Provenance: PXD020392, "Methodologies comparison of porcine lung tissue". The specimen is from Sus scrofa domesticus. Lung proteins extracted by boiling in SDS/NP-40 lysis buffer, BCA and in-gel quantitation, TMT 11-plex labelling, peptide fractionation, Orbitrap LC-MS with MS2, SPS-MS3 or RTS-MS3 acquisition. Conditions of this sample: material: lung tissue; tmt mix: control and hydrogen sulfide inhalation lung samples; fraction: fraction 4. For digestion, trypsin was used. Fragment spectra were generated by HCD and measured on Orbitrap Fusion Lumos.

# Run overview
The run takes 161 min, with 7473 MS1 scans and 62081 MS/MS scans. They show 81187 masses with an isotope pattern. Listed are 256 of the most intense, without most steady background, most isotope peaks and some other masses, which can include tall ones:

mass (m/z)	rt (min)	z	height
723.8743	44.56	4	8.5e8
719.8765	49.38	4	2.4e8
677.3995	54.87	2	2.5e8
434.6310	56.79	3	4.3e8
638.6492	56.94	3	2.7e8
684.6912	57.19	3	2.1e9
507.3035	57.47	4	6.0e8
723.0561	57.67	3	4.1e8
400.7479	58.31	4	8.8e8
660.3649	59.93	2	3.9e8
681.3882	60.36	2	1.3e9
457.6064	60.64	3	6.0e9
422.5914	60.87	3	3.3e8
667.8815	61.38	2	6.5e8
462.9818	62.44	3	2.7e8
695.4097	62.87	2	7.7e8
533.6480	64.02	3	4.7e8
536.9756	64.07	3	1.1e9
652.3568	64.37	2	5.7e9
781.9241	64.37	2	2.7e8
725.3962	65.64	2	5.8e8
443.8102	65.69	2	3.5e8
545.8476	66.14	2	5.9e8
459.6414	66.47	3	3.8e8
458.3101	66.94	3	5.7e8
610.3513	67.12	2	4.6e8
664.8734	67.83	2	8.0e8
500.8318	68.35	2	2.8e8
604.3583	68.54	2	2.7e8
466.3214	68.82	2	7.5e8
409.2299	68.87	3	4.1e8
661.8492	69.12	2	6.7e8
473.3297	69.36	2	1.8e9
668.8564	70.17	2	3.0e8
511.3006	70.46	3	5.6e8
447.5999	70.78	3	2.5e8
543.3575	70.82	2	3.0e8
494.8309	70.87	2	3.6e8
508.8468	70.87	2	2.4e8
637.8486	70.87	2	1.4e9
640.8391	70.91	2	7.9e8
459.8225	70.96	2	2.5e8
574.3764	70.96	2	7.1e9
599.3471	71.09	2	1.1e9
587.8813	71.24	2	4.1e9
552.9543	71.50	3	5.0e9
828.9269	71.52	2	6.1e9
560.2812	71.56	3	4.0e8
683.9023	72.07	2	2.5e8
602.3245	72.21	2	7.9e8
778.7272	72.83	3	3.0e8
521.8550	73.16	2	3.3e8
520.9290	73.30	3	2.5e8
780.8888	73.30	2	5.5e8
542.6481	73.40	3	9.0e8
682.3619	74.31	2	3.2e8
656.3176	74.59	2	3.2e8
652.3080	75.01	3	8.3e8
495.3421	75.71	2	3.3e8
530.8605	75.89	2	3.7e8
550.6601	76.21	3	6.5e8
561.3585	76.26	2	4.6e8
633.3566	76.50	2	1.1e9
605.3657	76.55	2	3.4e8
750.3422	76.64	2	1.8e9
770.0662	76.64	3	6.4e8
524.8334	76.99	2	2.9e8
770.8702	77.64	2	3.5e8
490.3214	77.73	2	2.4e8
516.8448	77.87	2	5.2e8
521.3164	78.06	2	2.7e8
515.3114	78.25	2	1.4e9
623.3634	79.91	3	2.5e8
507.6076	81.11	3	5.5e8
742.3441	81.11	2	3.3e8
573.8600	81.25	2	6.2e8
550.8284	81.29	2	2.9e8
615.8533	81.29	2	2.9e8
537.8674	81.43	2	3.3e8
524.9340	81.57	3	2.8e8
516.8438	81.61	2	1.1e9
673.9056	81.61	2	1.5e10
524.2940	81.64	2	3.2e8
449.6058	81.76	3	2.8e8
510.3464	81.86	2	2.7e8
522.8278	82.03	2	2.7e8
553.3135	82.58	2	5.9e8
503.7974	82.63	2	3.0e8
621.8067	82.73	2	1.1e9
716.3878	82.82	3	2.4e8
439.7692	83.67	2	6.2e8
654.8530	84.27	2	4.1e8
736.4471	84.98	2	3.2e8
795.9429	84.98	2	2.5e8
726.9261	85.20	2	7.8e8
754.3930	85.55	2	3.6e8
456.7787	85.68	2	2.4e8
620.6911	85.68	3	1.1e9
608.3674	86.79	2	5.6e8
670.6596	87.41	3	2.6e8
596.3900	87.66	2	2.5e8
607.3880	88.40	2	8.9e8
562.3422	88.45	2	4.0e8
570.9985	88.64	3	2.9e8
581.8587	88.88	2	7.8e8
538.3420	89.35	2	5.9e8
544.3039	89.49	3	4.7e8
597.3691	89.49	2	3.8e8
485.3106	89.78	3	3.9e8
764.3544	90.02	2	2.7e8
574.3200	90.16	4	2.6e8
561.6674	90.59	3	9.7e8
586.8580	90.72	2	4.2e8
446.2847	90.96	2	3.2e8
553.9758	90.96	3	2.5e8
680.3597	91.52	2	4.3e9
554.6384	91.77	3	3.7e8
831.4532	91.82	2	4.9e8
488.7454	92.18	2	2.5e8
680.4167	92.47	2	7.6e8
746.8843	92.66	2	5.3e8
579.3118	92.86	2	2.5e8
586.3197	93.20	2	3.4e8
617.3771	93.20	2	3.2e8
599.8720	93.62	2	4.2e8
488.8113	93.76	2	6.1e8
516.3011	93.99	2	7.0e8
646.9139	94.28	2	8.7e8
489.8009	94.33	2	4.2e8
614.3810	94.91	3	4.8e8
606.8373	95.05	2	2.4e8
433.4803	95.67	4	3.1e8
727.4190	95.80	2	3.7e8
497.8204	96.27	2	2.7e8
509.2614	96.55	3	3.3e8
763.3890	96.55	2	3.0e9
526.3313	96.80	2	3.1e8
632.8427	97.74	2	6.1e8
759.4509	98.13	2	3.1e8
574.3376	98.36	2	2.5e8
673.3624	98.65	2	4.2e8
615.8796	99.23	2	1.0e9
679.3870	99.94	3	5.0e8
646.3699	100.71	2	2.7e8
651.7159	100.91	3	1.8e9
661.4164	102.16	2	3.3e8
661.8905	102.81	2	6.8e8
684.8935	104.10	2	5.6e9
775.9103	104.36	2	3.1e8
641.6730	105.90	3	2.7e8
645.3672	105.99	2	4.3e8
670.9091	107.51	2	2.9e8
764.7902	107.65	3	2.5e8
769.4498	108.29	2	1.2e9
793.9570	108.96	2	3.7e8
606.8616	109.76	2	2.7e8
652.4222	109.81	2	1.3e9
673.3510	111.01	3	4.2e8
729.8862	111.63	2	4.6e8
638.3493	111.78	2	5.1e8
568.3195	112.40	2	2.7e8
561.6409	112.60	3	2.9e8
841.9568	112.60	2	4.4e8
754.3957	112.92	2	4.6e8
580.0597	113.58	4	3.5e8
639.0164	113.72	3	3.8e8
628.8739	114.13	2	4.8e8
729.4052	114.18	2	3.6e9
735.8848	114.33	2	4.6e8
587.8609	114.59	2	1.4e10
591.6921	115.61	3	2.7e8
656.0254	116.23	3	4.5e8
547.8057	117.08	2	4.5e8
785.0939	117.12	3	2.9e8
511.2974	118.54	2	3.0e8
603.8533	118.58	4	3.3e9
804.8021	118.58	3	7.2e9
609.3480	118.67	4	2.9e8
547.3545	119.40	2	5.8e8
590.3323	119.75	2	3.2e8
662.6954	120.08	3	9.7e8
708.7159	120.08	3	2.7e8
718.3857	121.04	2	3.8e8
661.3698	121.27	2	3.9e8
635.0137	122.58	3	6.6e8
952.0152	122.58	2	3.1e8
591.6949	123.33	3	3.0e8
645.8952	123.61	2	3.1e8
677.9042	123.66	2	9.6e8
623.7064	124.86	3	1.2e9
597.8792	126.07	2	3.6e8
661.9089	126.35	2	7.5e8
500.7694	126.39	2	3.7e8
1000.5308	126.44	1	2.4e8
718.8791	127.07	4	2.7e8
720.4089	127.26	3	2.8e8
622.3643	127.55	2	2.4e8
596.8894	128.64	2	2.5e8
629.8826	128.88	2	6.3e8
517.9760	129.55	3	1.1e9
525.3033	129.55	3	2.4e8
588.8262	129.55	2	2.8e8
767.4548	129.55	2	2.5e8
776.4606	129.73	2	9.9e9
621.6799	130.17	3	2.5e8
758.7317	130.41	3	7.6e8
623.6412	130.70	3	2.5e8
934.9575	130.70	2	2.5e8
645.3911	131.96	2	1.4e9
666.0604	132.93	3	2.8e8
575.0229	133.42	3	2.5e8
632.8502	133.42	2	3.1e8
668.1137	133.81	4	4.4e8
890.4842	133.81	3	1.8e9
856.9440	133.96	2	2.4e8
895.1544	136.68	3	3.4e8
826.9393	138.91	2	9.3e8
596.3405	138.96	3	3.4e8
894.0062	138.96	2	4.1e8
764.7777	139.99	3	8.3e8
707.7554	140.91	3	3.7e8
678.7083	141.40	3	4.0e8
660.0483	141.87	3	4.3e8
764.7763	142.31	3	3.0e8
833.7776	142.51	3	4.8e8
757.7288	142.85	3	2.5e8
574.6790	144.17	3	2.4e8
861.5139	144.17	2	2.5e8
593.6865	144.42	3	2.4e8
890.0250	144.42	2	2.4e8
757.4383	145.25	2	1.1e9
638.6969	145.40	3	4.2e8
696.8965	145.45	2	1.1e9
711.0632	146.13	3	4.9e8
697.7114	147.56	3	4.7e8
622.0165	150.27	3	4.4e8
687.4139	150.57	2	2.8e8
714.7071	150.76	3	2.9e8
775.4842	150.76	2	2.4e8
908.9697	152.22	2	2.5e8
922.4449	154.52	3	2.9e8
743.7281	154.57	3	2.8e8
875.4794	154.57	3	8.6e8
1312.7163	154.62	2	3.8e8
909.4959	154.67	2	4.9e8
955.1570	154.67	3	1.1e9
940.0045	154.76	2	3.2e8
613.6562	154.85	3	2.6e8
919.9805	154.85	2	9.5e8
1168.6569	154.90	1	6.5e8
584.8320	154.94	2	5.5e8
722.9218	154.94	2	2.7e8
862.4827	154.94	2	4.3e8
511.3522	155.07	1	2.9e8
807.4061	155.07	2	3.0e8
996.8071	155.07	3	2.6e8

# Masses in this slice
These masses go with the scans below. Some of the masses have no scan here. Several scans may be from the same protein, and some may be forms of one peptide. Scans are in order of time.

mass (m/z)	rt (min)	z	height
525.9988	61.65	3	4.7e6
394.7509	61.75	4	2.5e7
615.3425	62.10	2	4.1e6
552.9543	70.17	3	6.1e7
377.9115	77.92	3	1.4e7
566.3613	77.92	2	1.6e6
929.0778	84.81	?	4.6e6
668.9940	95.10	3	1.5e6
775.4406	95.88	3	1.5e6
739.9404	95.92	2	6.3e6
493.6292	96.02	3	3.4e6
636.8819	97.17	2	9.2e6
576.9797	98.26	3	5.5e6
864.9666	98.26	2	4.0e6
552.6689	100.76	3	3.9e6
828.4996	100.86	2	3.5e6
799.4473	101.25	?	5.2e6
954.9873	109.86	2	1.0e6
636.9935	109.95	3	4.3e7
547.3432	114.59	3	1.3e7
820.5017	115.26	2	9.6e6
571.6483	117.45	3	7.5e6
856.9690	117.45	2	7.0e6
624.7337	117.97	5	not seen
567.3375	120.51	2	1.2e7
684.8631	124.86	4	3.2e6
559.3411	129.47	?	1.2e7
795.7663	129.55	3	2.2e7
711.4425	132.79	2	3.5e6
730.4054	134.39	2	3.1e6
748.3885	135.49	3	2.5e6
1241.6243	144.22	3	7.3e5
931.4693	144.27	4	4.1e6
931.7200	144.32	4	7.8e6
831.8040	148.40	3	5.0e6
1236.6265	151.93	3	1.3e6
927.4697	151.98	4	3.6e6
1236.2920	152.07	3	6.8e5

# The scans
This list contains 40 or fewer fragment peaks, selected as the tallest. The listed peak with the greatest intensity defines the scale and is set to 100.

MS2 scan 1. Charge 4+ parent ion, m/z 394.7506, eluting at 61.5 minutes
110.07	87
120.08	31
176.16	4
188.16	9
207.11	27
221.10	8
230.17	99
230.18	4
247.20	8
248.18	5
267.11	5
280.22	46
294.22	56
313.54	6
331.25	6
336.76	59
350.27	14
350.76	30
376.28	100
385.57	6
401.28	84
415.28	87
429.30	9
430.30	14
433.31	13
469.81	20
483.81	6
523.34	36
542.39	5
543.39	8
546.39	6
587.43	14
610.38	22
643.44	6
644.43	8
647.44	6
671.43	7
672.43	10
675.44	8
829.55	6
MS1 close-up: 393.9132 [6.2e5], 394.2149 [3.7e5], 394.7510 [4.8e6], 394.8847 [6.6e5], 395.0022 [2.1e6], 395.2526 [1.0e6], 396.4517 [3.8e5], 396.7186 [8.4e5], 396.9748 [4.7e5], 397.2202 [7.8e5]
What each peak is:
376.28 → y1
523.34 → y2
610.38 → y3
587.43 → b1
294.22 → b1^2
350.76 → b2^2
829.55 → b3
415.28 → b3^2
483.81 → b4^2
267.11 → EH internal
110.07 → imm H
120.08 → imm F
230.17 → tag ion
Peptide: (+229.16)-K(+229.16)IEHSFK(+229.16)
P(correct): 99%

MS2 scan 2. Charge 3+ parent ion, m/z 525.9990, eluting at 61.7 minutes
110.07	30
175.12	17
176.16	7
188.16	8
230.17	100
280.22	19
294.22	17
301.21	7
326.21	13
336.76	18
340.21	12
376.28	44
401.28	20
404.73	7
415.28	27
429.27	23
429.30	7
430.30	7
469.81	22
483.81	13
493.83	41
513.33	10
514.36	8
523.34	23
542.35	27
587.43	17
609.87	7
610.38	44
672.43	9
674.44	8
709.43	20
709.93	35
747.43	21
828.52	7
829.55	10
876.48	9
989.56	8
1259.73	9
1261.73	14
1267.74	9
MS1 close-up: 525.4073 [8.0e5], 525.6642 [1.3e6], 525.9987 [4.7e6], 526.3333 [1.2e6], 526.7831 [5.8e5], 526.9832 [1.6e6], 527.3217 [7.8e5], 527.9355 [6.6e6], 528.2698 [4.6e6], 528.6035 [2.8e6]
The same neutral mass as scan 1, at another charge and at about the same time. The peaks in common include scan 1's b1, b1^2, b3, b3^2, b4^2, y1, y2 and y3.
What each peak is:
376.28 → y1
523.34 → y2
610.38 → y3
747.43 → y4
876.48 → y5
989.56 → y6
587.43 → b1
294.22 → b1^2
829.55 → b3
415.28 → b3^2
483.81 → b4^2
110.07 → imm H
230.17 → tag ion
Peptide: (+229.16)-K(+229.16)IEHSFK(+229.16)
P(correct): 99%

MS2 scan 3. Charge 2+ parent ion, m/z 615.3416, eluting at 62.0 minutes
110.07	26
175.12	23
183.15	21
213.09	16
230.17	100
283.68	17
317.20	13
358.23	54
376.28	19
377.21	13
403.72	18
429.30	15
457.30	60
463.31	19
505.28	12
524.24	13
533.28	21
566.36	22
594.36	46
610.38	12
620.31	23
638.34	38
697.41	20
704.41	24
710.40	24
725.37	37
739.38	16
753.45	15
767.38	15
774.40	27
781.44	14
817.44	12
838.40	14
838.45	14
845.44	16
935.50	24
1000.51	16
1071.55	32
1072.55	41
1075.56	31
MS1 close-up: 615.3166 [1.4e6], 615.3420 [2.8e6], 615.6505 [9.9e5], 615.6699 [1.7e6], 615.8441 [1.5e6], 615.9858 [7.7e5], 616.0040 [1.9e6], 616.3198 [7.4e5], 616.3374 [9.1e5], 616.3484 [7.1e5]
What each peak is:
376.28 → y1
463.31 → y2
610.38 → y3
697.41 → y4
317.20 → b1
533.28 → b3
620.31 → b4
767.38 → b5
505.28 → a3
739.38 → a5
230.17 → tag ion
Peptide: (+229.16)-SSESFSK(+229.16)
P(correct): 99%
Apparently also in the isolation window: (+229.16)-M(+15.99)M(+15.99)LSGGAPLSPQTHR/3 at m/z 615.32, with y1 175.12, b2 524.24, y5 638.34, y6 725.37, b6 838.40, y7 838.45, y8 935.50

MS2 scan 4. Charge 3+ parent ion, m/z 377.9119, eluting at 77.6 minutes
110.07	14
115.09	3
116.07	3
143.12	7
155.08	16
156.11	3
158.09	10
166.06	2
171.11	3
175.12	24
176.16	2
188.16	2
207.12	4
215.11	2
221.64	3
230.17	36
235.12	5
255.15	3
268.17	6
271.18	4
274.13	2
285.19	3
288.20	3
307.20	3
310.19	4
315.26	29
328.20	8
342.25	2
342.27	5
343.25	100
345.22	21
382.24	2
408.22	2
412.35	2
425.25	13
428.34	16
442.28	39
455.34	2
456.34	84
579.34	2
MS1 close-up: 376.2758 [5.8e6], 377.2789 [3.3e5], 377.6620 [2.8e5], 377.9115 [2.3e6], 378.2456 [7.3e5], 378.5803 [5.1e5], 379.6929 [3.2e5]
What each peak is:
175.12 → y1
288.20 → y2
345.22 → y3
442.28 → y4
221.64 → y4^2
579.34 → y5
343.25 → b1
456.34 → b2
158.09 → y1-NH3
271.18 → y2-NH3
328.20 → y3-NH3
425.25 → y4-NH3
315.26 → a1
428.34 → a2
143.12 → GL-CO internal
155.08 → PG internal
171.11 → GL internal
207.12 → PH-CO internal
235.12 → PH internal
268.17 → PGL internal
110.07 → imm H
230.17 → tag ion
Peptide: (+229.16)-LLPHPGLR
P(correct): 99%

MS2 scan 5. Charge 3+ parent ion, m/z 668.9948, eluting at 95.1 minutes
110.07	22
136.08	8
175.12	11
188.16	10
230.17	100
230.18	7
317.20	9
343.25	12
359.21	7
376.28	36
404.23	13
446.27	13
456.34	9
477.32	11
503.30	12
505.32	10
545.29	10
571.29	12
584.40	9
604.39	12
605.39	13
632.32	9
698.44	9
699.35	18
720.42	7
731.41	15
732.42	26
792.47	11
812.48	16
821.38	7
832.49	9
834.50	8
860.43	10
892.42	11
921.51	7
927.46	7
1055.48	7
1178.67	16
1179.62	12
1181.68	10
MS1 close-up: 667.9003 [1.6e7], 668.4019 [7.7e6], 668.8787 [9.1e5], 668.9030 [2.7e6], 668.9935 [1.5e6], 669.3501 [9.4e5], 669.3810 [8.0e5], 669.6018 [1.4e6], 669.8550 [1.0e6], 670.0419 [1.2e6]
What each peak is:
376.28 → y1
359.21 → b1
571.29 → b3
699.35 → b4
927.46 → b6
230.17 → tag ion
Peptide: (+229.16)-EPDQVELEDDDDK(+229.16)
P(correct): 90%
Apparently also in the isolation window: (+229.16)-WESVETK(+229.16)/2 at m/z 668.88, with y2 477.32, b2 545.29, b3 632.32, y5 792.47, b5 860.43, y6 921.51

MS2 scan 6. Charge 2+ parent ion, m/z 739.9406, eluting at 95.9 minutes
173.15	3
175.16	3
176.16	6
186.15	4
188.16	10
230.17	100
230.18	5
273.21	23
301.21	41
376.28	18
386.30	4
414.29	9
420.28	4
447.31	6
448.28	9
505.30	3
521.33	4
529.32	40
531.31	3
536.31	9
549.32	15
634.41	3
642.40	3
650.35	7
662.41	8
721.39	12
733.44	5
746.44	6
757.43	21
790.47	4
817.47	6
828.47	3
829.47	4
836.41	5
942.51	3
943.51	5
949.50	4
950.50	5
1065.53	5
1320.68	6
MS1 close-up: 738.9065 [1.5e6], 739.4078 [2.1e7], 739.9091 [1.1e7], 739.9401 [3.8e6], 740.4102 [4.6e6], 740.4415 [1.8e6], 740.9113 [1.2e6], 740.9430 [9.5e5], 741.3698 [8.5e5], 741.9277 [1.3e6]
What each peak is:
376.28 → y1
447.31 → y2
746.44 → y5
817.47 → y6
301.21 → b1
448.28 → b2
549.32 → b3
662.41 → b4
733.44 → b5
790.47 → b6
531.31 → b3-H2O
273.21 → a1
420.28 → a2
521.33 → a3
634.41 → a4
230.17 → tag ion
Peptide: (+229.16)-AFTLAGNQAK(+229.16)
P(correct): 99%

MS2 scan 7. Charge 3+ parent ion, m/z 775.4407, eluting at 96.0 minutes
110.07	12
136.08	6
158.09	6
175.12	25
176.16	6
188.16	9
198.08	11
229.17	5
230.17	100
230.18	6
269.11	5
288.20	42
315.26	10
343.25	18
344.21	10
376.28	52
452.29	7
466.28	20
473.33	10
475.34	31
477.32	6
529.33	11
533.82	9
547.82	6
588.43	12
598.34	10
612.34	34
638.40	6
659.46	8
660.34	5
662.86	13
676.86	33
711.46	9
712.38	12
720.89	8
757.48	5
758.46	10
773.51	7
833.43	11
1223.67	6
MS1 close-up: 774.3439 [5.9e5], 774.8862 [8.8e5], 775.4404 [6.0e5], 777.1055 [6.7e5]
What each peak is:
376.28 → y1
475.34 → y2
588.43 → y3
659.46 → y4
773.51 → y5
344.21 → b1
466.28 → b4^2
547.82 → b5^2
1223.67 → b6
612.34 → b6^2
676.86 → b7^2
712.38 → b8^2
833.43 → b10^2
136.08 → imm Y
230.17 → tag ion
Peptide: (+229.16)-NK(+229.16)TEYEEAQNAIVK(+229.16)
P(correct): 99%

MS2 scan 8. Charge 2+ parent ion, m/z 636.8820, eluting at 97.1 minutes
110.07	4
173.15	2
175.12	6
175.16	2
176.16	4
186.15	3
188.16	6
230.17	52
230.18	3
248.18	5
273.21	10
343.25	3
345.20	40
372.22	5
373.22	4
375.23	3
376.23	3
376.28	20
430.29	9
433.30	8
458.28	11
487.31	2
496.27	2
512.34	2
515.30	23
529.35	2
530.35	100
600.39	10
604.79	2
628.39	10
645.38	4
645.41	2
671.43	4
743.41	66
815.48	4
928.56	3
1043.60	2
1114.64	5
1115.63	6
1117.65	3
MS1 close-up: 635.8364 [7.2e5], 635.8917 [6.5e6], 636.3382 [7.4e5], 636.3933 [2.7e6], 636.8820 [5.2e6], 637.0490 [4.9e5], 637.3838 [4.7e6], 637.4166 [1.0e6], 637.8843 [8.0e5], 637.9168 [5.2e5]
What each peak is:
376.28 → y1
433.30 → y2
530.35 → y3
645.38 → y4
815.48 → y6
928.56 → y7
345.20 → b1
458.28 → b2
515.30 → b3
628.39 → b4
743.41 → b5
512.34 → y3-H2O
430.29 → a2
487.31 → a3
600.39 → a4
230.17 → tag ion
Peptide: (+229.16)-DLGLDPGK(+229.16)
P(correct): 99%

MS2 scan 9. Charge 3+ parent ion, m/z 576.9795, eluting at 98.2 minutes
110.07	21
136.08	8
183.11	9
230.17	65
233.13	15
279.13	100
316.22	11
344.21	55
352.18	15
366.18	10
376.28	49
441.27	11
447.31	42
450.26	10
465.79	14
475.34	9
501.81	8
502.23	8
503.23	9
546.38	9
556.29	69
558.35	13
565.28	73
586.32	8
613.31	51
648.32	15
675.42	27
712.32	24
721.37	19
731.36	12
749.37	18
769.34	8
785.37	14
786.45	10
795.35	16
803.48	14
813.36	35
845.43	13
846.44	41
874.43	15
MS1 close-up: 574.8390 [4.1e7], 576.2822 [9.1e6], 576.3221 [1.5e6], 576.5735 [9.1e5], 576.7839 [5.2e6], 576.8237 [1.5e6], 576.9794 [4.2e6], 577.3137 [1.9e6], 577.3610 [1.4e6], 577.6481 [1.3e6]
What each peak is:
376.28 → y1
447.31 → y2
675.42 → y4
803.48 → y5
450.26 → b2
565.28 → b3
712.32 → b4
813.36 → b5
558.35 → y3-H2O
786.45 → y5-NH3
648.32 → b4-CH4SO
749.37 → b5-CH4SO
795.35 → b5-H2O
785.37 → a5
136.08 → imm Y
230.17 → tag ion
Peptide: (+229.16)-GYDM(+15.99)TLQVEAK(+229.16)
P(correct): 99%

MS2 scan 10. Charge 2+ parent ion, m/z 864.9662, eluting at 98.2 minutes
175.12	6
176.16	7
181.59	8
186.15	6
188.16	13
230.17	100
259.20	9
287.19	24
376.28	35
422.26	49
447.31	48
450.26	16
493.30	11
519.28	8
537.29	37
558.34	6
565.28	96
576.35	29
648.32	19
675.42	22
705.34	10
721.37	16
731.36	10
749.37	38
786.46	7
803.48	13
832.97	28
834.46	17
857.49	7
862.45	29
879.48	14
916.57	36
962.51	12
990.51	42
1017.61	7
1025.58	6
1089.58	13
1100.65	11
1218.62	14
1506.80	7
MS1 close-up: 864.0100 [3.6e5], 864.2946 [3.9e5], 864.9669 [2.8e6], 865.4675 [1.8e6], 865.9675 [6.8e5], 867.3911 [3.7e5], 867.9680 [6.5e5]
The same neutral mass as scan 9, in a different charge state and at about the same time. The peaks in common include scan 9's b2, b3, y1, y2, y4 and y5.
What each peak is:
376.28 → y1
447.31 → y2
576.35 → y3
675.42 → y4
803.48 → y5
916.57 → y6
1017.61 → y7
287.19 → b1
450.26 → b2
565.28 → b3
558.34 → y3-H2O
786.46 → y5-NH3
1100.65 → y8-CH4SO
648.32 → b4-CH4SO
749.37 → b5-CH4SO
862.45 → b6-CH4SO
990.51 → b7-CH4SO
1089.58 → b8-CH4SO
1218.62 → b9-CH4SO
259.20 → a1
422.26 → a2
537.29 → a3
832.97 → parent-CH4SO^2
230.17 → tag ion
Peptide: (+229.16)-GYDM(+15.99)TLQVEAK(+229.16)
P(correct): 99%

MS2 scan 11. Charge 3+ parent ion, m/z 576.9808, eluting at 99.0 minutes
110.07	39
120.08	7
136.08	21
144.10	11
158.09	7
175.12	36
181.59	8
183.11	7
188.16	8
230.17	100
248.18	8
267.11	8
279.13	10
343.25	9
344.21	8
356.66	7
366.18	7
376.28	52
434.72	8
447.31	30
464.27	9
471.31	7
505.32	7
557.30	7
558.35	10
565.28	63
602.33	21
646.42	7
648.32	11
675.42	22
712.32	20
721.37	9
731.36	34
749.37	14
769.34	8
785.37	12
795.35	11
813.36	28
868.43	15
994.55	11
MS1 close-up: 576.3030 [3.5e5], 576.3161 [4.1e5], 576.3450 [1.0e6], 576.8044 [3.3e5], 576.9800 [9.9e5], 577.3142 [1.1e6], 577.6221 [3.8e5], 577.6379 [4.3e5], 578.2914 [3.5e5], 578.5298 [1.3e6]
Same neutral mass as scan 10, in a different charge state. Recurring here: scan 10's b3, y1, y2 and y4.
What each peak is:
376.28 → y1
447.31 → y2
675.42 → y4
565.28 → b3
712.32 → b4
813.36 → b5
558.35 → y3-H2O
648.32 → b4-CH4SO
749.37 → b5-CH4SO
795.35 → b5-H2O
785.37 → a5
136.08 → imm Y
230.17 → tag ion
Peptide: (+229.16)-GYDM(+15.99)TLQVEAK(+229.16)
P(correct): 99%

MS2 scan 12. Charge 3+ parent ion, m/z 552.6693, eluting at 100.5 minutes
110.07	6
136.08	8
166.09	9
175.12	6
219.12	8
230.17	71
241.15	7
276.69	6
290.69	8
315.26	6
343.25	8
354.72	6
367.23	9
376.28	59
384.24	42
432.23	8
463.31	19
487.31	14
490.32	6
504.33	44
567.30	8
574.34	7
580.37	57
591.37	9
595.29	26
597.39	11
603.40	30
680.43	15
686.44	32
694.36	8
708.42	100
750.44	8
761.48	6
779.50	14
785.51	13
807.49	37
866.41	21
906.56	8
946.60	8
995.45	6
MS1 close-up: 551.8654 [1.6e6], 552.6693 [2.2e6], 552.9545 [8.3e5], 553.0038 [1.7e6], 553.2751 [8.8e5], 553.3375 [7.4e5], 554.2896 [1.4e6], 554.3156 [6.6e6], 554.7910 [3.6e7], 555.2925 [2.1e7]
What each peak is:
376.28 → y1
504.33 → y2
603.40 → y3
750.44 → y4
384.24 → b2
580.37 → b4
708.42 → b5
807.49 → b6
906.56 → b7
487.31 → y2-NH3
686.44 → y4-CH4SO
785.51 → y5-CH4SO
680.43 → a5
779.50 → a6
230.17 → tag ion
Peptide: (+229.16)-PGPVQVVM(+15.99)VQK(+229.16)
P(correct): 99%

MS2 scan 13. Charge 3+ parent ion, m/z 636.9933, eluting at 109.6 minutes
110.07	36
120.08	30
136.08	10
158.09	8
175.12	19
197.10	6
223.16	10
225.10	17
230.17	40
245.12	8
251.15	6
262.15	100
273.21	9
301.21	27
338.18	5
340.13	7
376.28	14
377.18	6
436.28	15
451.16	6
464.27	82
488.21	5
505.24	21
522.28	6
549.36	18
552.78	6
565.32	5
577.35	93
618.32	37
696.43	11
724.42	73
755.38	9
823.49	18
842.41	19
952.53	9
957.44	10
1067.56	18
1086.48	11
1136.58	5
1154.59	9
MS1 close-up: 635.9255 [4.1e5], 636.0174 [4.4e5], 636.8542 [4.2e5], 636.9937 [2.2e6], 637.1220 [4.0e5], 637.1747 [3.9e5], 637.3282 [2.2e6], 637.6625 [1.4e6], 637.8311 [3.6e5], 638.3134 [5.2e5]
What each peak is:
175.12 → y1
262.15 → y2
377.18 → y3
505.24 → y4
618.32 → y5
755.38 → y6
842.41 → y7
957.44 → y8
1086.48 → y9
301.21 → b1
464.27 → b2
577.35 → b3
724.42 → b4
823.49 → b5
952.53 → b6
1067.56 → b7
1154.59 → b8
158.09 → y1-NH3
245.12 → y2-NH3
488.21 → y4-NH3
1136.58 → b8-H2O
273.21 → a1
436.28 → a2
549.36 → a3
696.43 → a4
197.10 → SH-CO internal
223.16 → HI-CO internal
225.10 → SH internal
251.15 → HI internal
338.18 → SHI internal
340.13 → DSH internal
110.07 → imm H
120.08 → imm F
136.08 → imm Y
230.17 → tag ion
Peptide: (+229.16)-AYIFVEDSHIQDSR
P(correct): 99%

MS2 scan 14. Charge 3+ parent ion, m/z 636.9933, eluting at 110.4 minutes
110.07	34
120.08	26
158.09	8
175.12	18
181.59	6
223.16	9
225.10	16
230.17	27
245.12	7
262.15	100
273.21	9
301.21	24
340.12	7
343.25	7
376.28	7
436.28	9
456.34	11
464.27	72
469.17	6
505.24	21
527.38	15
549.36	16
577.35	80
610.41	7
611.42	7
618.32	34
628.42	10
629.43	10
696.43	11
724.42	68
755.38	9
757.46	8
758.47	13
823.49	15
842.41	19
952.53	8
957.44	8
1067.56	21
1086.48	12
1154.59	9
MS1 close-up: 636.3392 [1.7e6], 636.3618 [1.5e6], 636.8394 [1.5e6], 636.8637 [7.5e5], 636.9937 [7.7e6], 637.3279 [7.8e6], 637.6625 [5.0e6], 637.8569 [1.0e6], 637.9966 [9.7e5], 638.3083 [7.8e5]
Same precursor as scan 13. Recurring here: that scan's y1, y2, y4, y5, y6, y7, y8 and y9.
What each peak is:
175.12 → y1
262.15 → y2
505.24 → y4
618.32 → y5
755.38 → y6
842.41 → y7
957.44 → y8
1086.48 → y9
301.21 → b1
464.27 → b2
577.35 → b3
724.42 → b4
823.49 → b5
952.53 → b6
1067.56 → b7
1154.59 → b8
158.09 → y1-NH3
245.12 → y2-NH3
273.21 → a1
436.28 → a2
549.36 → a3
696.43 → a4
225.10 → SH internal
340.12 → DSH internal
469.17 → EDSH internal
110.07 → imm H
120.08 → imm F
230.17 → tag ion
Peptide: (+229.16)-AYIFVEDSHIQDSR
P(correct): 99%

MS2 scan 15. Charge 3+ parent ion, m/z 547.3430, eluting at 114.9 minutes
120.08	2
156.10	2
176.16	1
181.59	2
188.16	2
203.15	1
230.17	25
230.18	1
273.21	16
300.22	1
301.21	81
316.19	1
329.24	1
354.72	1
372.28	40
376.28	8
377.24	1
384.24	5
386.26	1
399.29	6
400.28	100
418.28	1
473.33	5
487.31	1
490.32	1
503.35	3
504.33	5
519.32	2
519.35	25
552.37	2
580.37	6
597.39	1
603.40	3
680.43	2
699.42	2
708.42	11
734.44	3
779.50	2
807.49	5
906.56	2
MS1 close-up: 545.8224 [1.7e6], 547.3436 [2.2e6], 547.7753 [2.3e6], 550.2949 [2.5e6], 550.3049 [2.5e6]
Against scan 12, the neutral mass is about 15.98 Da lighter. Shared peaks include scan 12's b2, b4, b5, b6, b7, y1, y2 and y3. Moved by the same mass: that scan's y4 to 734.44.
What each peak is:
376.28 → y1
504.33 → y2
603.40 → y3
734.44 → y4
384.24 → b2
580.37 → b4
708.42 → b5
807.49 → b6
906.56 → b7
487.31 → y2-NH3
552.37 → a4
680.43 → a5
779.50 → a6
230.17 → tag ion
Peptide: (+229.16)-PGPVQVVMVQK(+229.16)
P(correct): 90%

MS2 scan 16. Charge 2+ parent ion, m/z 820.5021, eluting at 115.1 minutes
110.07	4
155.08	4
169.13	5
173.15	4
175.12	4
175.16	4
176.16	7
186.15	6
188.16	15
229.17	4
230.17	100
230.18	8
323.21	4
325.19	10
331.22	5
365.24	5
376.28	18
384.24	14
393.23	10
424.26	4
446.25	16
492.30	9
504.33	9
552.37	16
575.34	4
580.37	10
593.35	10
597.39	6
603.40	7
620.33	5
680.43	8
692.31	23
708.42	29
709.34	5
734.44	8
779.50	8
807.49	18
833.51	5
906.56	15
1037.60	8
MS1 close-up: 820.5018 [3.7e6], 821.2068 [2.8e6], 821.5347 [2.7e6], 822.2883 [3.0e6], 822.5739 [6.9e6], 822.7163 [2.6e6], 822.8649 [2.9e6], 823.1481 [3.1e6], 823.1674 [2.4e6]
The same neutral mass as scan 15, in a different charge state and at about the same time. The peaks in common include that scan's b4, b5, b6, b7, y1, y2, y3 and y4.
What each peak is:
376.28 → y1
504.33 → y2
603.40 → y3
734.44 → y4
833.51 → y5
384.24 → b2
580.37 → b4
708.42 → b5
807.49 → b6
906.56 → b7
1037.60 → b8
552.37 → a4
680.43 → a5
779.50 → a6
325.19 → PVQ internal
424.26 → PVQV internal
230.17 → tag ion
Peptide: (+229.16)-PGPVQVVMVQK(+229.16)
P(correct): 99%

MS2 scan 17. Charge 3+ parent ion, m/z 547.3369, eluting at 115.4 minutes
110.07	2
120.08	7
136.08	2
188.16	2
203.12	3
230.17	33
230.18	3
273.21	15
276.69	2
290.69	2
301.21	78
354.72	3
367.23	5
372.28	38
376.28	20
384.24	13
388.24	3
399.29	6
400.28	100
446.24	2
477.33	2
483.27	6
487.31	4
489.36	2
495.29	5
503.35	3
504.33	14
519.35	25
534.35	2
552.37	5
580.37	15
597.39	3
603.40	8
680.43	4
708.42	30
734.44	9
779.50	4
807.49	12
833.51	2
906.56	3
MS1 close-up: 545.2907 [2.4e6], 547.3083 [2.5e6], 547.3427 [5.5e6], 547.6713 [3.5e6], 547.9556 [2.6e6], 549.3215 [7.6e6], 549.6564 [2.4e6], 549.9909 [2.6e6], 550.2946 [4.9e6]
The same neutral mass as scan 16, in a different charge state and at about the same time. Shared peaks include scan 16's b5, b6, b7, y1, y2, y3, y4 and y5.
What each peak is:
376.28 → y1
504.33 → y2
603.40 → y3
734.44 → y4
833.51 → y5
384.24 → b2
580.37 → b4
708.42 → b5
807.49 → b6
906.56 → b7
487.31 → y2-NH3
552.37 → a4
680.43 → a5
779.50 → a6
230.17 → tag ion
Peptide: (+229.16)-PGPVQVVMVQK(+229.16)
P(correct): 99%

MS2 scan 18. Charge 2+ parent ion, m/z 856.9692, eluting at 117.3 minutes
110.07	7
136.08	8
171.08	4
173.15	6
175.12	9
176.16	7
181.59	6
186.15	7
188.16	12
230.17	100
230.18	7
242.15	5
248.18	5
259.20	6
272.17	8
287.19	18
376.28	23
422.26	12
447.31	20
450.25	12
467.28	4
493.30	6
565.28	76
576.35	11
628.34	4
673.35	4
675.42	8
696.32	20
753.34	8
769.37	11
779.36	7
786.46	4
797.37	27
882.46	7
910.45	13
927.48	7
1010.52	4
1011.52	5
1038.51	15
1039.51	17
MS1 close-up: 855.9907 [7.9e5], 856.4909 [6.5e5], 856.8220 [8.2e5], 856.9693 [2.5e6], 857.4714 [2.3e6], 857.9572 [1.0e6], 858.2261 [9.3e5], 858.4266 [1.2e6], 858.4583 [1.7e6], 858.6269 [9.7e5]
Compared with scan 9, the neutral mass is about 15.99 Da lighter. Recurring here: scan 9's b2, b3, y1, y2 and y4. Shifted by that mass: that scan's b4 to 696.32, b5 to 797.37.
What each peak is:
376.28 → y1
447.31 → y2
576.35 → y3
675.42 → y4
287.19 → b1
450.25 → b2
565.28 → b3
696.32 → b4
797.37 → b5
910.45 → b6
1038.51 → b7
786.46 → y5-NH3
779.36 → b5-H2O
259.20 → a1
422.26 → a2
769.37 → a5
882.46 → a6
1010.52 → a7
242.15 → LQ internal
136.08 → imm Y
230.17 → tag ion
1039.51 → b7 13C
Peptide: (+229.16)-GYDMTLQVEAK(+229.16)
P(correct): 99%

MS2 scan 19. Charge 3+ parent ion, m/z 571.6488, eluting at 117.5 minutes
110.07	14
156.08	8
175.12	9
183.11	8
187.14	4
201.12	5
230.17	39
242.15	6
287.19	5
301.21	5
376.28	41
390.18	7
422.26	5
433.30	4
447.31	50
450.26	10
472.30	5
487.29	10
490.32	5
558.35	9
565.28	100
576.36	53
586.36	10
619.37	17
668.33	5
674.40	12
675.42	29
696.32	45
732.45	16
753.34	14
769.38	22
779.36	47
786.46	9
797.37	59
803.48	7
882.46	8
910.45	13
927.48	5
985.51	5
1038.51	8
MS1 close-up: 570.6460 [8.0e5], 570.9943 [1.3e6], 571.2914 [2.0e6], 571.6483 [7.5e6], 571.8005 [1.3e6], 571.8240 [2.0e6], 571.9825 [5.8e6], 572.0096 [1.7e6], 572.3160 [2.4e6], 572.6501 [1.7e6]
Same neutral mass as scan 18, at another charge and at about the same time. Shared peaks include scan 18's b4, b5, b6, b7, y1, y2, y3 and y4.
What each peak is:
376.28 → y1
447.31 → y2
576.36 → y3
675.42 → y4
803.48 → y5
287.19 → b1
450.26 → b2
565.28 → b3
696.32 → b4
797.37 → b5
910.45 → b6
1038.51 → b7
558.35 → y3-H2O
786.46 → y5-NH3
779.36 → b5-H2O
422.26 → a2
668.33 → a4
769.38 → a5
882.46 → a6
242.15 → LQ internal
230.17 → tag ion
Peptide: (+229.16)-GYDMTLQVEAK(+229.16)
P(correct): 99%

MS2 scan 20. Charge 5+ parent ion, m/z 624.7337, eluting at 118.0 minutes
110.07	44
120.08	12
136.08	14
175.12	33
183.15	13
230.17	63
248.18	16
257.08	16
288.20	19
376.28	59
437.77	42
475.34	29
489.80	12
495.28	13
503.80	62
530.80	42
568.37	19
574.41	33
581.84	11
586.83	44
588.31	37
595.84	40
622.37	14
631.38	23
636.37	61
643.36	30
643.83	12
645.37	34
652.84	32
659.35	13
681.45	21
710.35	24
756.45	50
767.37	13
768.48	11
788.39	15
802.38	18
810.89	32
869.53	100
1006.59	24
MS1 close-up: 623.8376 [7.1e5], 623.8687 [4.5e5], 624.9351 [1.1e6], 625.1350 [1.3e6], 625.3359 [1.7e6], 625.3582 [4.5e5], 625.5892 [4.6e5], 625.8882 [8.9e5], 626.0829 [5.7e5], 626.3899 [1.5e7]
What each peak is:
175.12 → y1
437.77 → y5^2
495.28 → y6^2
530.80 → y7^2
588.31 → y8^2
652.84 → y9^2
710.35 → y10^2
767.37 → y11^2
810.89 → y12^2
643.36 → b4
756.45 → b5
869.53 → b6
1006.59 → b7
503.80 → b7^2
595.84 → b9^2
645.37 → b10^2
643.83 → y9-H2O^2
802.38 → y12-NH3^2
586.83 → b9-H2O^2
636.37 → b10-H2O^2
110.07 → imm H
230.17 → tag ion
Peptide: (+229.16)-EIGNLLHPSVPISNDEDADNK(+229.16)VER
P(correct): 99%

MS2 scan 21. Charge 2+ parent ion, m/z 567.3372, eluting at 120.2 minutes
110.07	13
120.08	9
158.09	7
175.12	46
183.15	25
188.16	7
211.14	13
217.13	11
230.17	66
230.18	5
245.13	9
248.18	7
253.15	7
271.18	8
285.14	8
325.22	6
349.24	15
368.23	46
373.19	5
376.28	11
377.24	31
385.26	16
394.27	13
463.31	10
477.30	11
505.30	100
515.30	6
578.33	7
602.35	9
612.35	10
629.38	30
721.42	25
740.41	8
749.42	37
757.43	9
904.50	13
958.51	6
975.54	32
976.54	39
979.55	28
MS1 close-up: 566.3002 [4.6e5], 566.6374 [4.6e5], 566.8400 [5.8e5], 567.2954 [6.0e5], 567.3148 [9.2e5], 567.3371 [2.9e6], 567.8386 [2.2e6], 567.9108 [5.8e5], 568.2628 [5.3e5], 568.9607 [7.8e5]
What each peak is:
175.12 → y1
385.26 → y3
629.38 → y5
757.43 → y6
377.24 → b1
505.30 → b2
602.35 → b3
749.42 → b4
158.09 → y1-NH3
271.18 → y2-NH3
368.23 → y3-NH3
515.30 → y4-NH3
612.35 → y5-NH3
740.41 → y6-NH3
349.24 → a1
477.30 → a2
721.42 → a4
183.15 → PI-CO internal
211.14 → PI internal
217.13 → PF-CO internal
245.13 → PF internal
373.19 → QPF internal
120.08 → imm F
230.17 → tag ion
Peptide: (+229.16)-FQPFPIR
P(correct): 98%

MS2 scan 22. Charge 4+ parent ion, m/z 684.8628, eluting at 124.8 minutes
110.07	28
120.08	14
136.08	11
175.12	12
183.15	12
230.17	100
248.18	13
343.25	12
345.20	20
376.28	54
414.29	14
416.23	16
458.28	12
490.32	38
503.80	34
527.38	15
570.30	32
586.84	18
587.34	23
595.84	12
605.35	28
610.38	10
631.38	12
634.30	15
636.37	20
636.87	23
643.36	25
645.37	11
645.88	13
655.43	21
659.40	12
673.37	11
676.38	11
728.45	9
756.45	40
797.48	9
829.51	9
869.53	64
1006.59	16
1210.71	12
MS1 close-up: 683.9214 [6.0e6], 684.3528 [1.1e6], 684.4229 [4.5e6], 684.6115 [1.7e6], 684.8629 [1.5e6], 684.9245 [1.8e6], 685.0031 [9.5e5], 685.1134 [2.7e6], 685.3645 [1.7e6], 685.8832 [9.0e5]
What each peak is:
376.28 → y1
490.32 → y2
605.35 → y3
676.38 → y4
643.36 → b4
756.45 → b5
869.53 → b6
1006.59 → b7
503.80 → b7^2
595.84 → b9^2
645.37 → b10^2
587.34 → y3-H2O
586.84 → b9-H2O^2
636.37 → b10-H2O^2
728.45 → a5
110.07 → imm H
230.17 → tag ion
636.87 → b10-H2O^2 13C
645.88 → b10^2 13C
Peptide: (+229.16)-EIGNLLHPSVPISNDEDADNK(+229.16) picked at isotope +1
P(correct): 98%

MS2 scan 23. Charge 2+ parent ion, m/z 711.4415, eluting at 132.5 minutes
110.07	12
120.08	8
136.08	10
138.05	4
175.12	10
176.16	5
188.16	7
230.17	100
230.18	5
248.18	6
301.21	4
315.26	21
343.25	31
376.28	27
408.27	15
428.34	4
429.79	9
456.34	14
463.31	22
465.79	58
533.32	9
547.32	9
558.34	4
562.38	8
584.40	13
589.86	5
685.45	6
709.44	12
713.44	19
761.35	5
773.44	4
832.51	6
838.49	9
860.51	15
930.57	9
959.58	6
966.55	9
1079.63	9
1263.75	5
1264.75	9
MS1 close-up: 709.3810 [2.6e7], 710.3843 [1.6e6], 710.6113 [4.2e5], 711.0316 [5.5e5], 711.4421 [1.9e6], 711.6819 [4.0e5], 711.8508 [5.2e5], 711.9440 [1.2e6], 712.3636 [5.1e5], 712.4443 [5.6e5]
What each peak is:
376.28 → y1
463.31 → y2
562.38 → y3
709.44 → y4
838.49 → y5
966.55 → y6
1079.63 → y7
343.25 → b1
456.34 → b2
584.40 → b3
713.44 → b4
860.51 → b5
959.58 → b6
315.26 → a1
428.34 → a2
685.45 → a4
832.51 → a5
120.08 → imm F
230.17 → tag ion
Peptide: (+229.16)-IIQEFVSK(+229.16)
P(correct): 99%

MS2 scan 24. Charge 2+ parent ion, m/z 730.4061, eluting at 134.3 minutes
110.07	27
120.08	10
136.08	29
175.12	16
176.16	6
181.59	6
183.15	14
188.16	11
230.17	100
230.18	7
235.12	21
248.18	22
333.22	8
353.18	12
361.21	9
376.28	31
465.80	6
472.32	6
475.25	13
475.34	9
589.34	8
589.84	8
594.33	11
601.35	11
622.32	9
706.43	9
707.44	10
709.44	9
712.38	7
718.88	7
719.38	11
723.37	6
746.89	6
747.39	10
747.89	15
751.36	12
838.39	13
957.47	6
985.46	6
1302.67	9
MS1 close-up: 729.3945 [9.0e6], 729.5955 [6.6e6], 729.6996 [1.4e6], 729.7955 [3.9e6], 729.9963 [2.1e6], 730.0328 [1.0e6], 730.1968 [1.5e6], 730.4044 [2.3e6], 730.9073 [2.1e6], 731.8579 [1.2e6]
What each peak is:
376.28 → y1
475.34 → y2
709.44 → y4
361.21 → b1
475.25 → b2
622.32 → b3
751.36 → b4
838.39 → b5
985.46 → b6
333.22 → a1
594.33 → a3
723.37 → a4
957.47 → a6
120.08 → imm F
230.17 → tag ion
Peptide: (+229.16)-MNFESFVK(+229.16)
P(correct): 99%

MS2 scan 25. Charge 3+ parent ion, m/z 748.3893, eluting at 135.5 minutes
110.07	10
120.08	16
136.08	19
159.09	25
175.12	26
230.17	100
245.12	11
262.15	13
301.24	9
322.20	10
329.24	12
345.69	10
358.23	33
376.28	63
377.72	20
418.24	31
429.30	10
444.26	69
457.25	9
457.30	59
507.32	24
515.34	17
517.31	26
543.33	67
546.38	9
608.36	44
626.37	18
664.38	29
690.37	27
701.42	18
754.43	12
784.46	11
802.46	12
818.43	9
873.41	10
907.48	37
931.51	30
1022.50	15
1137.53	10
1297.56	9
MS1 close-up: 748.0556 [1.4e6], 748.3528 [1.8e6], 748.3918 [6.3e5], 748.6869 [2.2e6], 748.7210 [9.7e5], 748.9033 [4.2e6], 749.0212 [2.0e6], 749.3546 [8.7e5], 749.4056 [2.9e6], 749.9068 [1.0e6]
What each peak is:
376.28 → y1
507.32 → y2
608.36 → y3
358.23 → b1
457.30 → b2
701.42 → b4
802.46 → b5
931.51 → b6
784.46 → b5-H2O
429.30 → a2
120.08 → imm F
230.17 → tag ion
Peptide: (+229.16)-QVPFTEMSEENITMK(+229.16) picked at isotope +1
P(correct): 99%

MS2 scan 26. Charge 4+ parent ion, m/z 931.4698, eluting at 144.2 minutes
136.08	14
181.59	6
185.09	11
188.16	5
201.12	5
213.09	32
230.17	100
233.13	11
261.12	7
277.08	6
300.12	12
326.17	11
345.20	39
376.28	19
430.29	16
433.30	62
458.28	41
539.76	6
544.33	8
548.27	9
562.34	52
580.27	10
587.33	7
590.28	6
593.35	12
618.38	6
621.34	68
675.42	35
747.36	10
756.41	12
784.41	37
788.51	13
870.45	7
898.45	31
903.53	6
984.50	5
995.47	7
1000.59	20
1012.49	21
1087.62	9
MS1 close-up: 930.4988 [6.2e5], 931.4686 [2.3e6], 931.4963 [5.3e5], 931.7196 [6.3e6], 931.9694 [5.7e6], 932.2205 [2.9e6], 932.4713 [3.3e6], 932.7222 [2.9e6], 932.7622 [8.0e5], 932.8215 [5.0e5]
What each peak is:
376.28 → y1
433.30 → y2
562.34 → y3
675.42 → y4
788.51 → y5
903.53 → y6
1000.59 → y7
1087.62 → y8
345.20 → b1
458.28 → b2
621.34 → b3
784.41 → b4
898.45 → b5
1012.49 → b6
544.33 → y3-H2O
995.47 → b6-NH3
430.29 → a2
593.35 → a3
756.41 → a4
870.45 → a5
984.50 → a6
185.09 → SP internal
201.12 → LS internal
213.09 → PD internal
233.13 → PY-CO internal
261.12 → PY internal
277.08 → M(+15.99)E internal
300.12 → SPD internal
326.17 → PDI internal
587.33 → GGDK(+229.16) internal
618.38 → K(+229.16)PY internal
136.08 → imm Y
230.17 → tag ion
Peptide: (+229.16)-DIYYNNM(+15.99)EEVC(+57.02)GGDK(+229.16)PYLSPDILEGK(+229.16)
P(correct): 99%

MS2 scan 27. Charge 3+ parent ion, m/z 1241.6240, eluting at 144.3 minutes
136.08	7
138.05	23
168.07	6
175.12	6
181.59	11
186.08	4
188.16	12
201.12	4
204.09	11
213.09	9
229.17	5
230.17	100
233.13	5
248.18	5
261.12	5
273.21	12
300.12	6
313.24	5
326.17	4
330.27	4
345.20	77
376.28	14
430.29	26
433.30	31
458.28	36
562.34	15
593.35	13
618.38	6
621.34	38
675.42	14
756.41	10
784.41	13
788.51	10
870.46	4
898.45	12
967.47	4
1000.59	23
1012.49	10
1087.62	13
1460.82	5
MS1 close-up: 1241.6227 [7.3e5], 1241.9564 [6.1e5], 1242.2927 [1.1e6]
Same neutral mass as scan 26, at another charge and at about the same time. Shared peaks include that scan's b6, y1, y2, y3, y4, y5, y7 and y8.
What each peak is:
376.28 → y1
433.30 → y2
562.34 → y3
675.42 → y4
788.51 → y5
1000.59 → y7
1087.62 → y8
1460.82 → y11
345.20 → b1
458.28 → b2
621.34 → b3
784.41 → b4
898.45 → b5
1012.49 → b6
430.29 → a2
593.35 → a3
756.41 → a4
870.46 → a5
201.12 → LS internal
213.09 → PD internal
233.13 → PY-CO internal
261.12 → PY internal
300.12 → SPD internal
326.17 → PDI internal
618.38 → K(+229.16)PY internal
136.08 → imm Y
230.17 → tag ion
Peptide: (+229.16)-DIYYNNM(+15.99)EEVC(+57.02)GGDK(+229.16)PYLSPDILEGK(+229.16)
P(correct): 99%

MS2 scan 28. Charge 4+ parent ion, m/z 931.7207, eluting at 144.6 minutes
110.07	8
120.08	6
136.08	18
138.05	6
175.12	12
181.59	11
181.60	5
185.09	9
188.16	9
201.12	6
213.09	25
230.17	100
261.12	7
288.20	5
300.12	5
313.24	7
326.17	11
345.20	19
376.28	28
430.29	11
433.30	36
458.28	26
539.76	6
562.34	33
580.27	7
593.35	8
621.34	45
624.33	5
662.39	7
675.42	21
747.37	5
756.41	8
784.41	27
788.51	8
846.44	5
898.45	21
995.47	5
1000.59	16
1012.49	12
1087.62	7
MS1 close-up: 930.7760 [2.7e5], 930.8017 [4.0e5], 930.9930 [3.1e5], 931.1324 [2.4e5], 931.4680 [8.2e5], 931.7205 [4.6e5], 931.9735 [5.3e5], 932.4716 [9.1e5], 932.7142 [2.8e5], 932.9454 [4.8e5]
What each peak is:
376.28 → y1
433.30 → y2
562.34 → y3
675.42 → y4
788.51 → y5
1000.59 → y7
1087.62 → y8
345.20 → b1
458.28 → b2
621.34 → b3
784.41 → b4
898.45 → b5
1012.49 → b6
995.47 → b6-NH3
430.29 → a2
593.35 → a3
756.41 → a4
185.09 → SP internal
201.12 → LS internal
213.09 → PD internal
261.12 → PY internal
300.12 → SPD internal
326.17 → PDI internal
136.08 → imm Y
230.17 → tag ion
Peptide: (+229.16)-DIYYNNM(+15.99)EEVC(+57.02)GGDK(+229.16)PYLSPDILEGK(+229.16) picked at isotope +1
P(correct): 95%

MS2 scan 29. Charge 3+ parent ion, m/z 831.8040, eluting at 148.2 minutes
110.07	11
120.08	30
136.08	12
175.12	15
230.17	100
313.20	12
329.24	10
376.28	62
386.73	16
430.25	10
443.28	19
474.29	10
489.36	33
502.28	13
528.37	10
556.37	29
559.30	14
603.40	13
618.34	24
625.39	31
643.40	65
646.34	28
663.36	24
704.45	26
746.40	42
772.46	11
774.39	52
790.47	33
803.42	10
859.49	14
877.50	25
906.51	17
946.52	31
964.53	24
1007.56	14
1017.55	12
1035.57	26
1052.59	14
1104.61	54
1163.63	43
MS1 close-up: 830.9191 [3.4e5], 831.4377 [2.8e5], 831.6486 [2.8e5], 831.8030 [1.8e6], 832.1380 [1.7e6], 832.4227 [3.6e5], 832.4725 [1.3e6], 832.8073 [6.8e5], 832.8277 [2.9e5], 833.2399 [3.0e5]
What each peak is:
376.28 → y1
489.36 → y2
603.40 → y3
704.45 → y4
906.51 → y6
1007.56 → y7
1104.61 → y8
329.24 → b1
443.28 → b2
556.37 → b3
643.40 → b4
790.47 → b5
877.50 → b6
964.53 → b7
1035.57 → b8
1163.63 → b9
625.39 → b4-H2O
772.46 → b5-H2O
859.49 → b6-H2O
946.52 → b7-H2O
1017.55 → b8-H2O
528.37 → a3
120.08 → imm F
230.17 → tag ion
Peptide: (+229.16)-VNLSFSSAQILPTSDTNLK(+229.16)
P(correct): 99%

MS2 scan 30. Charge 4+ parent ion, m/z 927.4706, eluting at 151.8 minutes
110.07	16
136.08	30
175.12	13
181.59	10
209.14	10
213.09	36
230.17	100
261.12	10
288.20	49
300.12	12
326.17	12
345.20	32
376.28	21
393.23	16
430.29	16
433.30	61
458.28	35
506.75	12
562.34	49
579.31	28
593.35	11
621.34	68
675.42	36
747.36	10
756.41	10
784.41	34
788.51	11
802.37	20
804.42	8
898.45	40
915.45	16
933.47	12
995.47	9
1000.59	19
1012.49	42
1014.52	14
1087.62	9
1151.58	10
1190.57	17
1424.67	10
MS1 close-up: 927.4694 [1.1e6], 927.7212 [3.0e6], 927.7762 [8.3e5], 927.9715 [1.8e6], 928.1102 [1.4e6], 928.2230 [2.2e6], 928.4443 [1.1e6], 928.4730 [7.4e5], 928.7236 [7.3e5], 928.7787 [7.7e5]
Against scan 26, the neutral mass is about 16.00 Da lighter. The peaks in common include that scan's b6, y1, y2, y3, y4, y5, y7 and y8.
What each peak is:
376.28 → y1
433.30 → y2
562.34 → y3
675.42 → y4
788.51 → y5
1000.59 → y7
1087.62 → y8
345.20 → b1
458.28 → b2
621.34 → b3
784.41 → b4
898.45 → b5
1012.49 → b6
995.47 → b6-NH3
430.29 → a2
593.35 → a3
756.41 → a4
213.09 → PD internal
261.12 → PY internal
300.12 → SPD internal
326.17 → PDI internal
136.08 → imm Y
230.17 → tag ion
Peptide: (+229.16)-DIYYNNMEEVC(+57.02)GGDK(+229.16)PYLSPDILEGK(+229.16)
P(correct): 99%

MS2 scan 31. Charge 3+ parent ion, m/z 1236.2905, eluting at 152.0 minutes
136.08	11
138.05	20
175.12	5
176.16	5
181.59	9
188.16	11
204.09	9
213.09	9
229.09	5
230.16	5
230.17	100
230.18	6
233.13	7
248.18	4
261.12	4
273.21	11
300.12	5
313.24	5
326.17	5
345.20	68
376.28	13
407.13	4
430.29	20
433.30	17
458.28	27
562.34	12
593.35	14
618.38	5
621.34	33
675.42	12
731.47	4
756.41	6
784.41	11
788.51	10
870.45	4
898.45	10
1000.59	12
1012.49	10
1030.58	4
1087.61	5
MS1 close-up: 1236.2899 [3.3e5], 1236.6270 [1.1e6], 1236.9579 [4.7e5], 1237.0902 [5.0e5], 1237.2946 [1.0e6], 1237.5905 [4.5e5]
The same neutral mass as scan 30, at another charge and at about the same time. Recurring here: that scan's b6, y1, y2, y3, y4, y5, y7 and y8.
What each peak is:
376.28 → y1
433.30 → y2
562.34 → y3
675.42 → y4
788.51 → y5
1000.59 → y7
1087.61 → y8
345.20 → b1
458.28 → b2
621.34 → b3
784.41 → b4
898.45 → b5
1012.49 → b6
430.29 → a2
593.35 → a3
756.41 → a4
870.45 → a5
213.09 → PD internal
229.09 → NN internal
233.13 → PY-CO internal
261.12 → PY internal
300.12 → SPD internal
326.17 → PDI internal
618.38 → K(+229.16)PY internal
731.47 → K(+229.16)PYL internal
136.08 → imm Y
230.17 → tag ion
Peptide: (+229.16)-DIYYNNMEEVC(+57.02)GGDK(+229.16)PYLSPDILEGK(+229.16)
P(correct): 99%

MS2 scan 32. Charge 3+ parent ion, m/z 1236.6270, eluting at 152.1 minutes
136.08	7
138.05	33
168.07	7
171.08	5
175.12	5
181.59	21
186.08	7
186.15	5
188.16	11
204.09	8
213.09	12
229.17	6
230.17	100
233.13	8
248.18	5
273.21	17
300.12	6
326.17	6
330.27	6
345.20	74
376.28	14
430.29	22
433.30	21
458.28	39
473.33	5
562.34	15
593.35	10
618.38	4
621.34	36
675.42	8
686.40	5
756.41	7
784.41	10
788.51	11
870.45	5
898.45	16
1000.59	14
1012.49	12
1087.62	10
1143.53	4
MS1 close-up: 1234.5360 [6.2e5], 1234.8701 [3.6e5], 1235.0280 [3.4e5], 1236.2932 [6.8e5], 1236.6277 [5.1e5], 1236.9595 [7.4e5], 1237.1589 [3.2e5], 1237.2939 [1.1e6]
What each peak is:
376.28 → y1
433.30 → y2
562.34 → y3
675.42 → y4
788.51 → y5
1000.59 → y7
1087.62 → y8
345.20 → b1
458.28 → b2
621.34 → b3
784.41 → b4
898.45 → b5
1012.49 → b6
1143.53 → b7
430.29 → a2
593.35 → a3
756.41 → a4
870.45 → a5
213.09 → PD internal
300.12 → SPD internal
326.17 → PDI internal
618.38 → K(+229.16)PY internal
136.08 → imm Y
230.17 → tag ion
Peptide: (+229.16)-DIYYNNMEEVC(+57.02)GGDK(+229.16)PYLSPDILEGK(+229.16) picked at isotope +1
P(correct): 99%

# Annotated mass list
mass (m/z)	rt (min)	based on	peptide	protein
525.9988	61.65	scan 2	(+229.16)-K(+229.16)IEHSFK(+229.16)	PZP
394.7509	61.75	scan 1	(+229.16)-K(+229.16)IEHSFK(+229.16)	PZP
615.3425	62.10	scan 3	(+229.16)-SSESFSK(+229.16)	PZP
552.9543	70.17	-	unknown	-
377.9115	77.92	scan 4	(+229.16)-LLPHPGLR	ATL3
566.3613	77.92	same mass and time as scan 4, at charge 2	(+229.16)-LLPHPGLR	ATL3
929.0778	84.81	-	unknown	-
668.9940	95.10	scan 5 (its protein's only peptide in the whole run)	(+229.16)-EPDQVELEDDDDK(+229.16)	SLC30A1 (rests on one peptide)
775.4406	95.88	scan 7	(+229.16)-NK(+229.16)TEYEEAQNAIVK(+229.16)	DNA mismatch repair protein (A0A480QJ35)
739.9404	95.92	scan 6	(+229.16)-AFTLAGNQAK(+229.16)	PZP
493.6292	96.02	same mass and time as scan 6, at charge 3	(+229.16)-AFTLAGNQAK(+229.16)	PZP
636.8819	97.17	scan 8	(+229.16)-DLGLDPGK(+229.16)	DNA mismatch repair protein (A0A480QJ35)
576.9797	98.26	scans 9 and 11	(+229.16)-GYDM(+15.99)TLQVEAK(+229.16)	PZP
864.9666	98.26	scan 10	(+229.16)-GYDM(+15.99)TLQVEAK(+229.16)	PZP
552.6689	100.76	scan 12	(+229.16)-PGPVQVVM(+15.99)VQK(+229.16)	ATL3
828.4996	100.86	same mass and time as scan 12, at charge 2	(+229.16)-PGPVQVVM(+15.99)VQK(+229.16)	ATL3
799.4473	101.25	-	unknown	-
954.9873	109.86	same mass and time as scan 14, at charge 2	(+229.16)-AYIFVEDSHIQDSR	PZP
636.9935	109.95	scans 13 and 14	(+229.16)-AYIFVEDSHIQDSR	PZP
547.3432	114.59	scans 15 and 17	(+229.16)-PGPVQVVMVQK(+229.16)	ATL3
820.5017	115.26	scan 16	(+229.16)-PGPVQVVMVQK(+229.16)	ATL3
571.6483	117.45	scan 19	(+229.16)-GYDMTLQVEAK(+229.16)	PZP
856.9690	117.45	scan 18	(+229.16)-GYDMTLQVEAK(+229.16)	PZP
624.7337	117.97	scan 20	(+229.16)-EIGNLLHPSVPISNDEDADNK(+229.16)VER	SARS1
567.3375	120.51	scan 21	(+229.16)-FQPFPIR	PZP
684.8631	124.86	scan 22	(+229.16)-EIGNLLHPSVPISNDEDADNK(+229.16) picked at isotope +1	SARS1
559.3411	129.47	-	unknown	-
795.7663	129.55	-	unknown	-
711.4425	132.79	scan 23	(+229.16)-IIQEFVSK(+229.16)	DNA mismatch repair protein (A0A480QJ35)
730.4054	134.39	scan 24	(+229.16)-MNFESFVK(+229.16)	DNA mismatch repair protein (A0A480QJ35)
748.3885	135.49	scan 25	(+229.16)-QVPFTEMSEENITMK(+229.16) picked at isotope +1	DNA mismatch repair protein (A0A480QJ35)
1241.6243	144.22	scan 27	(+229.16)-DIYYNNM(+15.99)EEVC(+57.02)GGDK(+229.16)PYLSPDILEGK(+229.16)	ATL3
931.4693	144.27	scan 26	(+229.16)-DIYYNNM(+15.99)EEVC(+57.02)GGDK(+229.16)PYLSPDILEGK(+229.16)	ATL3
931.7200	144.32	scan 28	(+229.16)-DIYYNNM(+15.99)EEVC(+57.02)GGDK(+229.16)PYLSPDILEGK(+229.16) picked at isotope +1	ATL3
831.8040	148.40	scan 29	(+229.16)-VNLSFSSAQILPTSDTNLK(+229.16)	PZP
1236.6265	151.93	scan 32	(+229.16)-DIYYNNMEEVC(+57.02)GGDK(+229.16)PYLSPDILEGK(+229.16) picked at isotope +1	ATL3
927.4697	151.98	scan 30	(+229.16)-DIYYNNMEEVC(+57.02)GGDK(+229.16)PYLSPDILEGK(+229.16)	ATL3
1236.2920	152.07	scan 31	(+229.16)-DIYYNNMEEVC(+57.02)GGDK(+229.16)PYLSPDILEGK(+229.16)	ATL3

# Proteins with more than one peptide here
- Scans 1, 2, 3, 6, 9, 10, 11, 13, 14, 18, 19, 21 and 29: 7 peptides of PZP alpha-2-macroglobulin like (PZP, A0A8D0PV72). These scans cover residues 247-253, 349-359, 601-619, 726-732, 1105-1118, 1203-1212 and 1331-1337 of its 1526 residues.
- Scans 4, 12, 15, 16, 17, 26, 27, 28, 30, 31 and 32: 3 peptides of Atlastin GTPase 3 (ATL3, A0A0B8RTX1). These scans cover residues 24-34, 264-271 and 361-386 of its 541 residues.
- Scans 7, 8, 23, 24 and 25: 5 peptides of DNA mismatch repair protein (A0A480QJ35). These scans cover residues 83-90, 502-509, 566-579, 883-890 and 893-907 of its 934 residues.
- Scans 20 and 22: 2 peptides of Serine--tRNA ligase, cytoplasmic (SARS1, A0A287BJI6). These scans cover residues 134-157 of its 537 residues.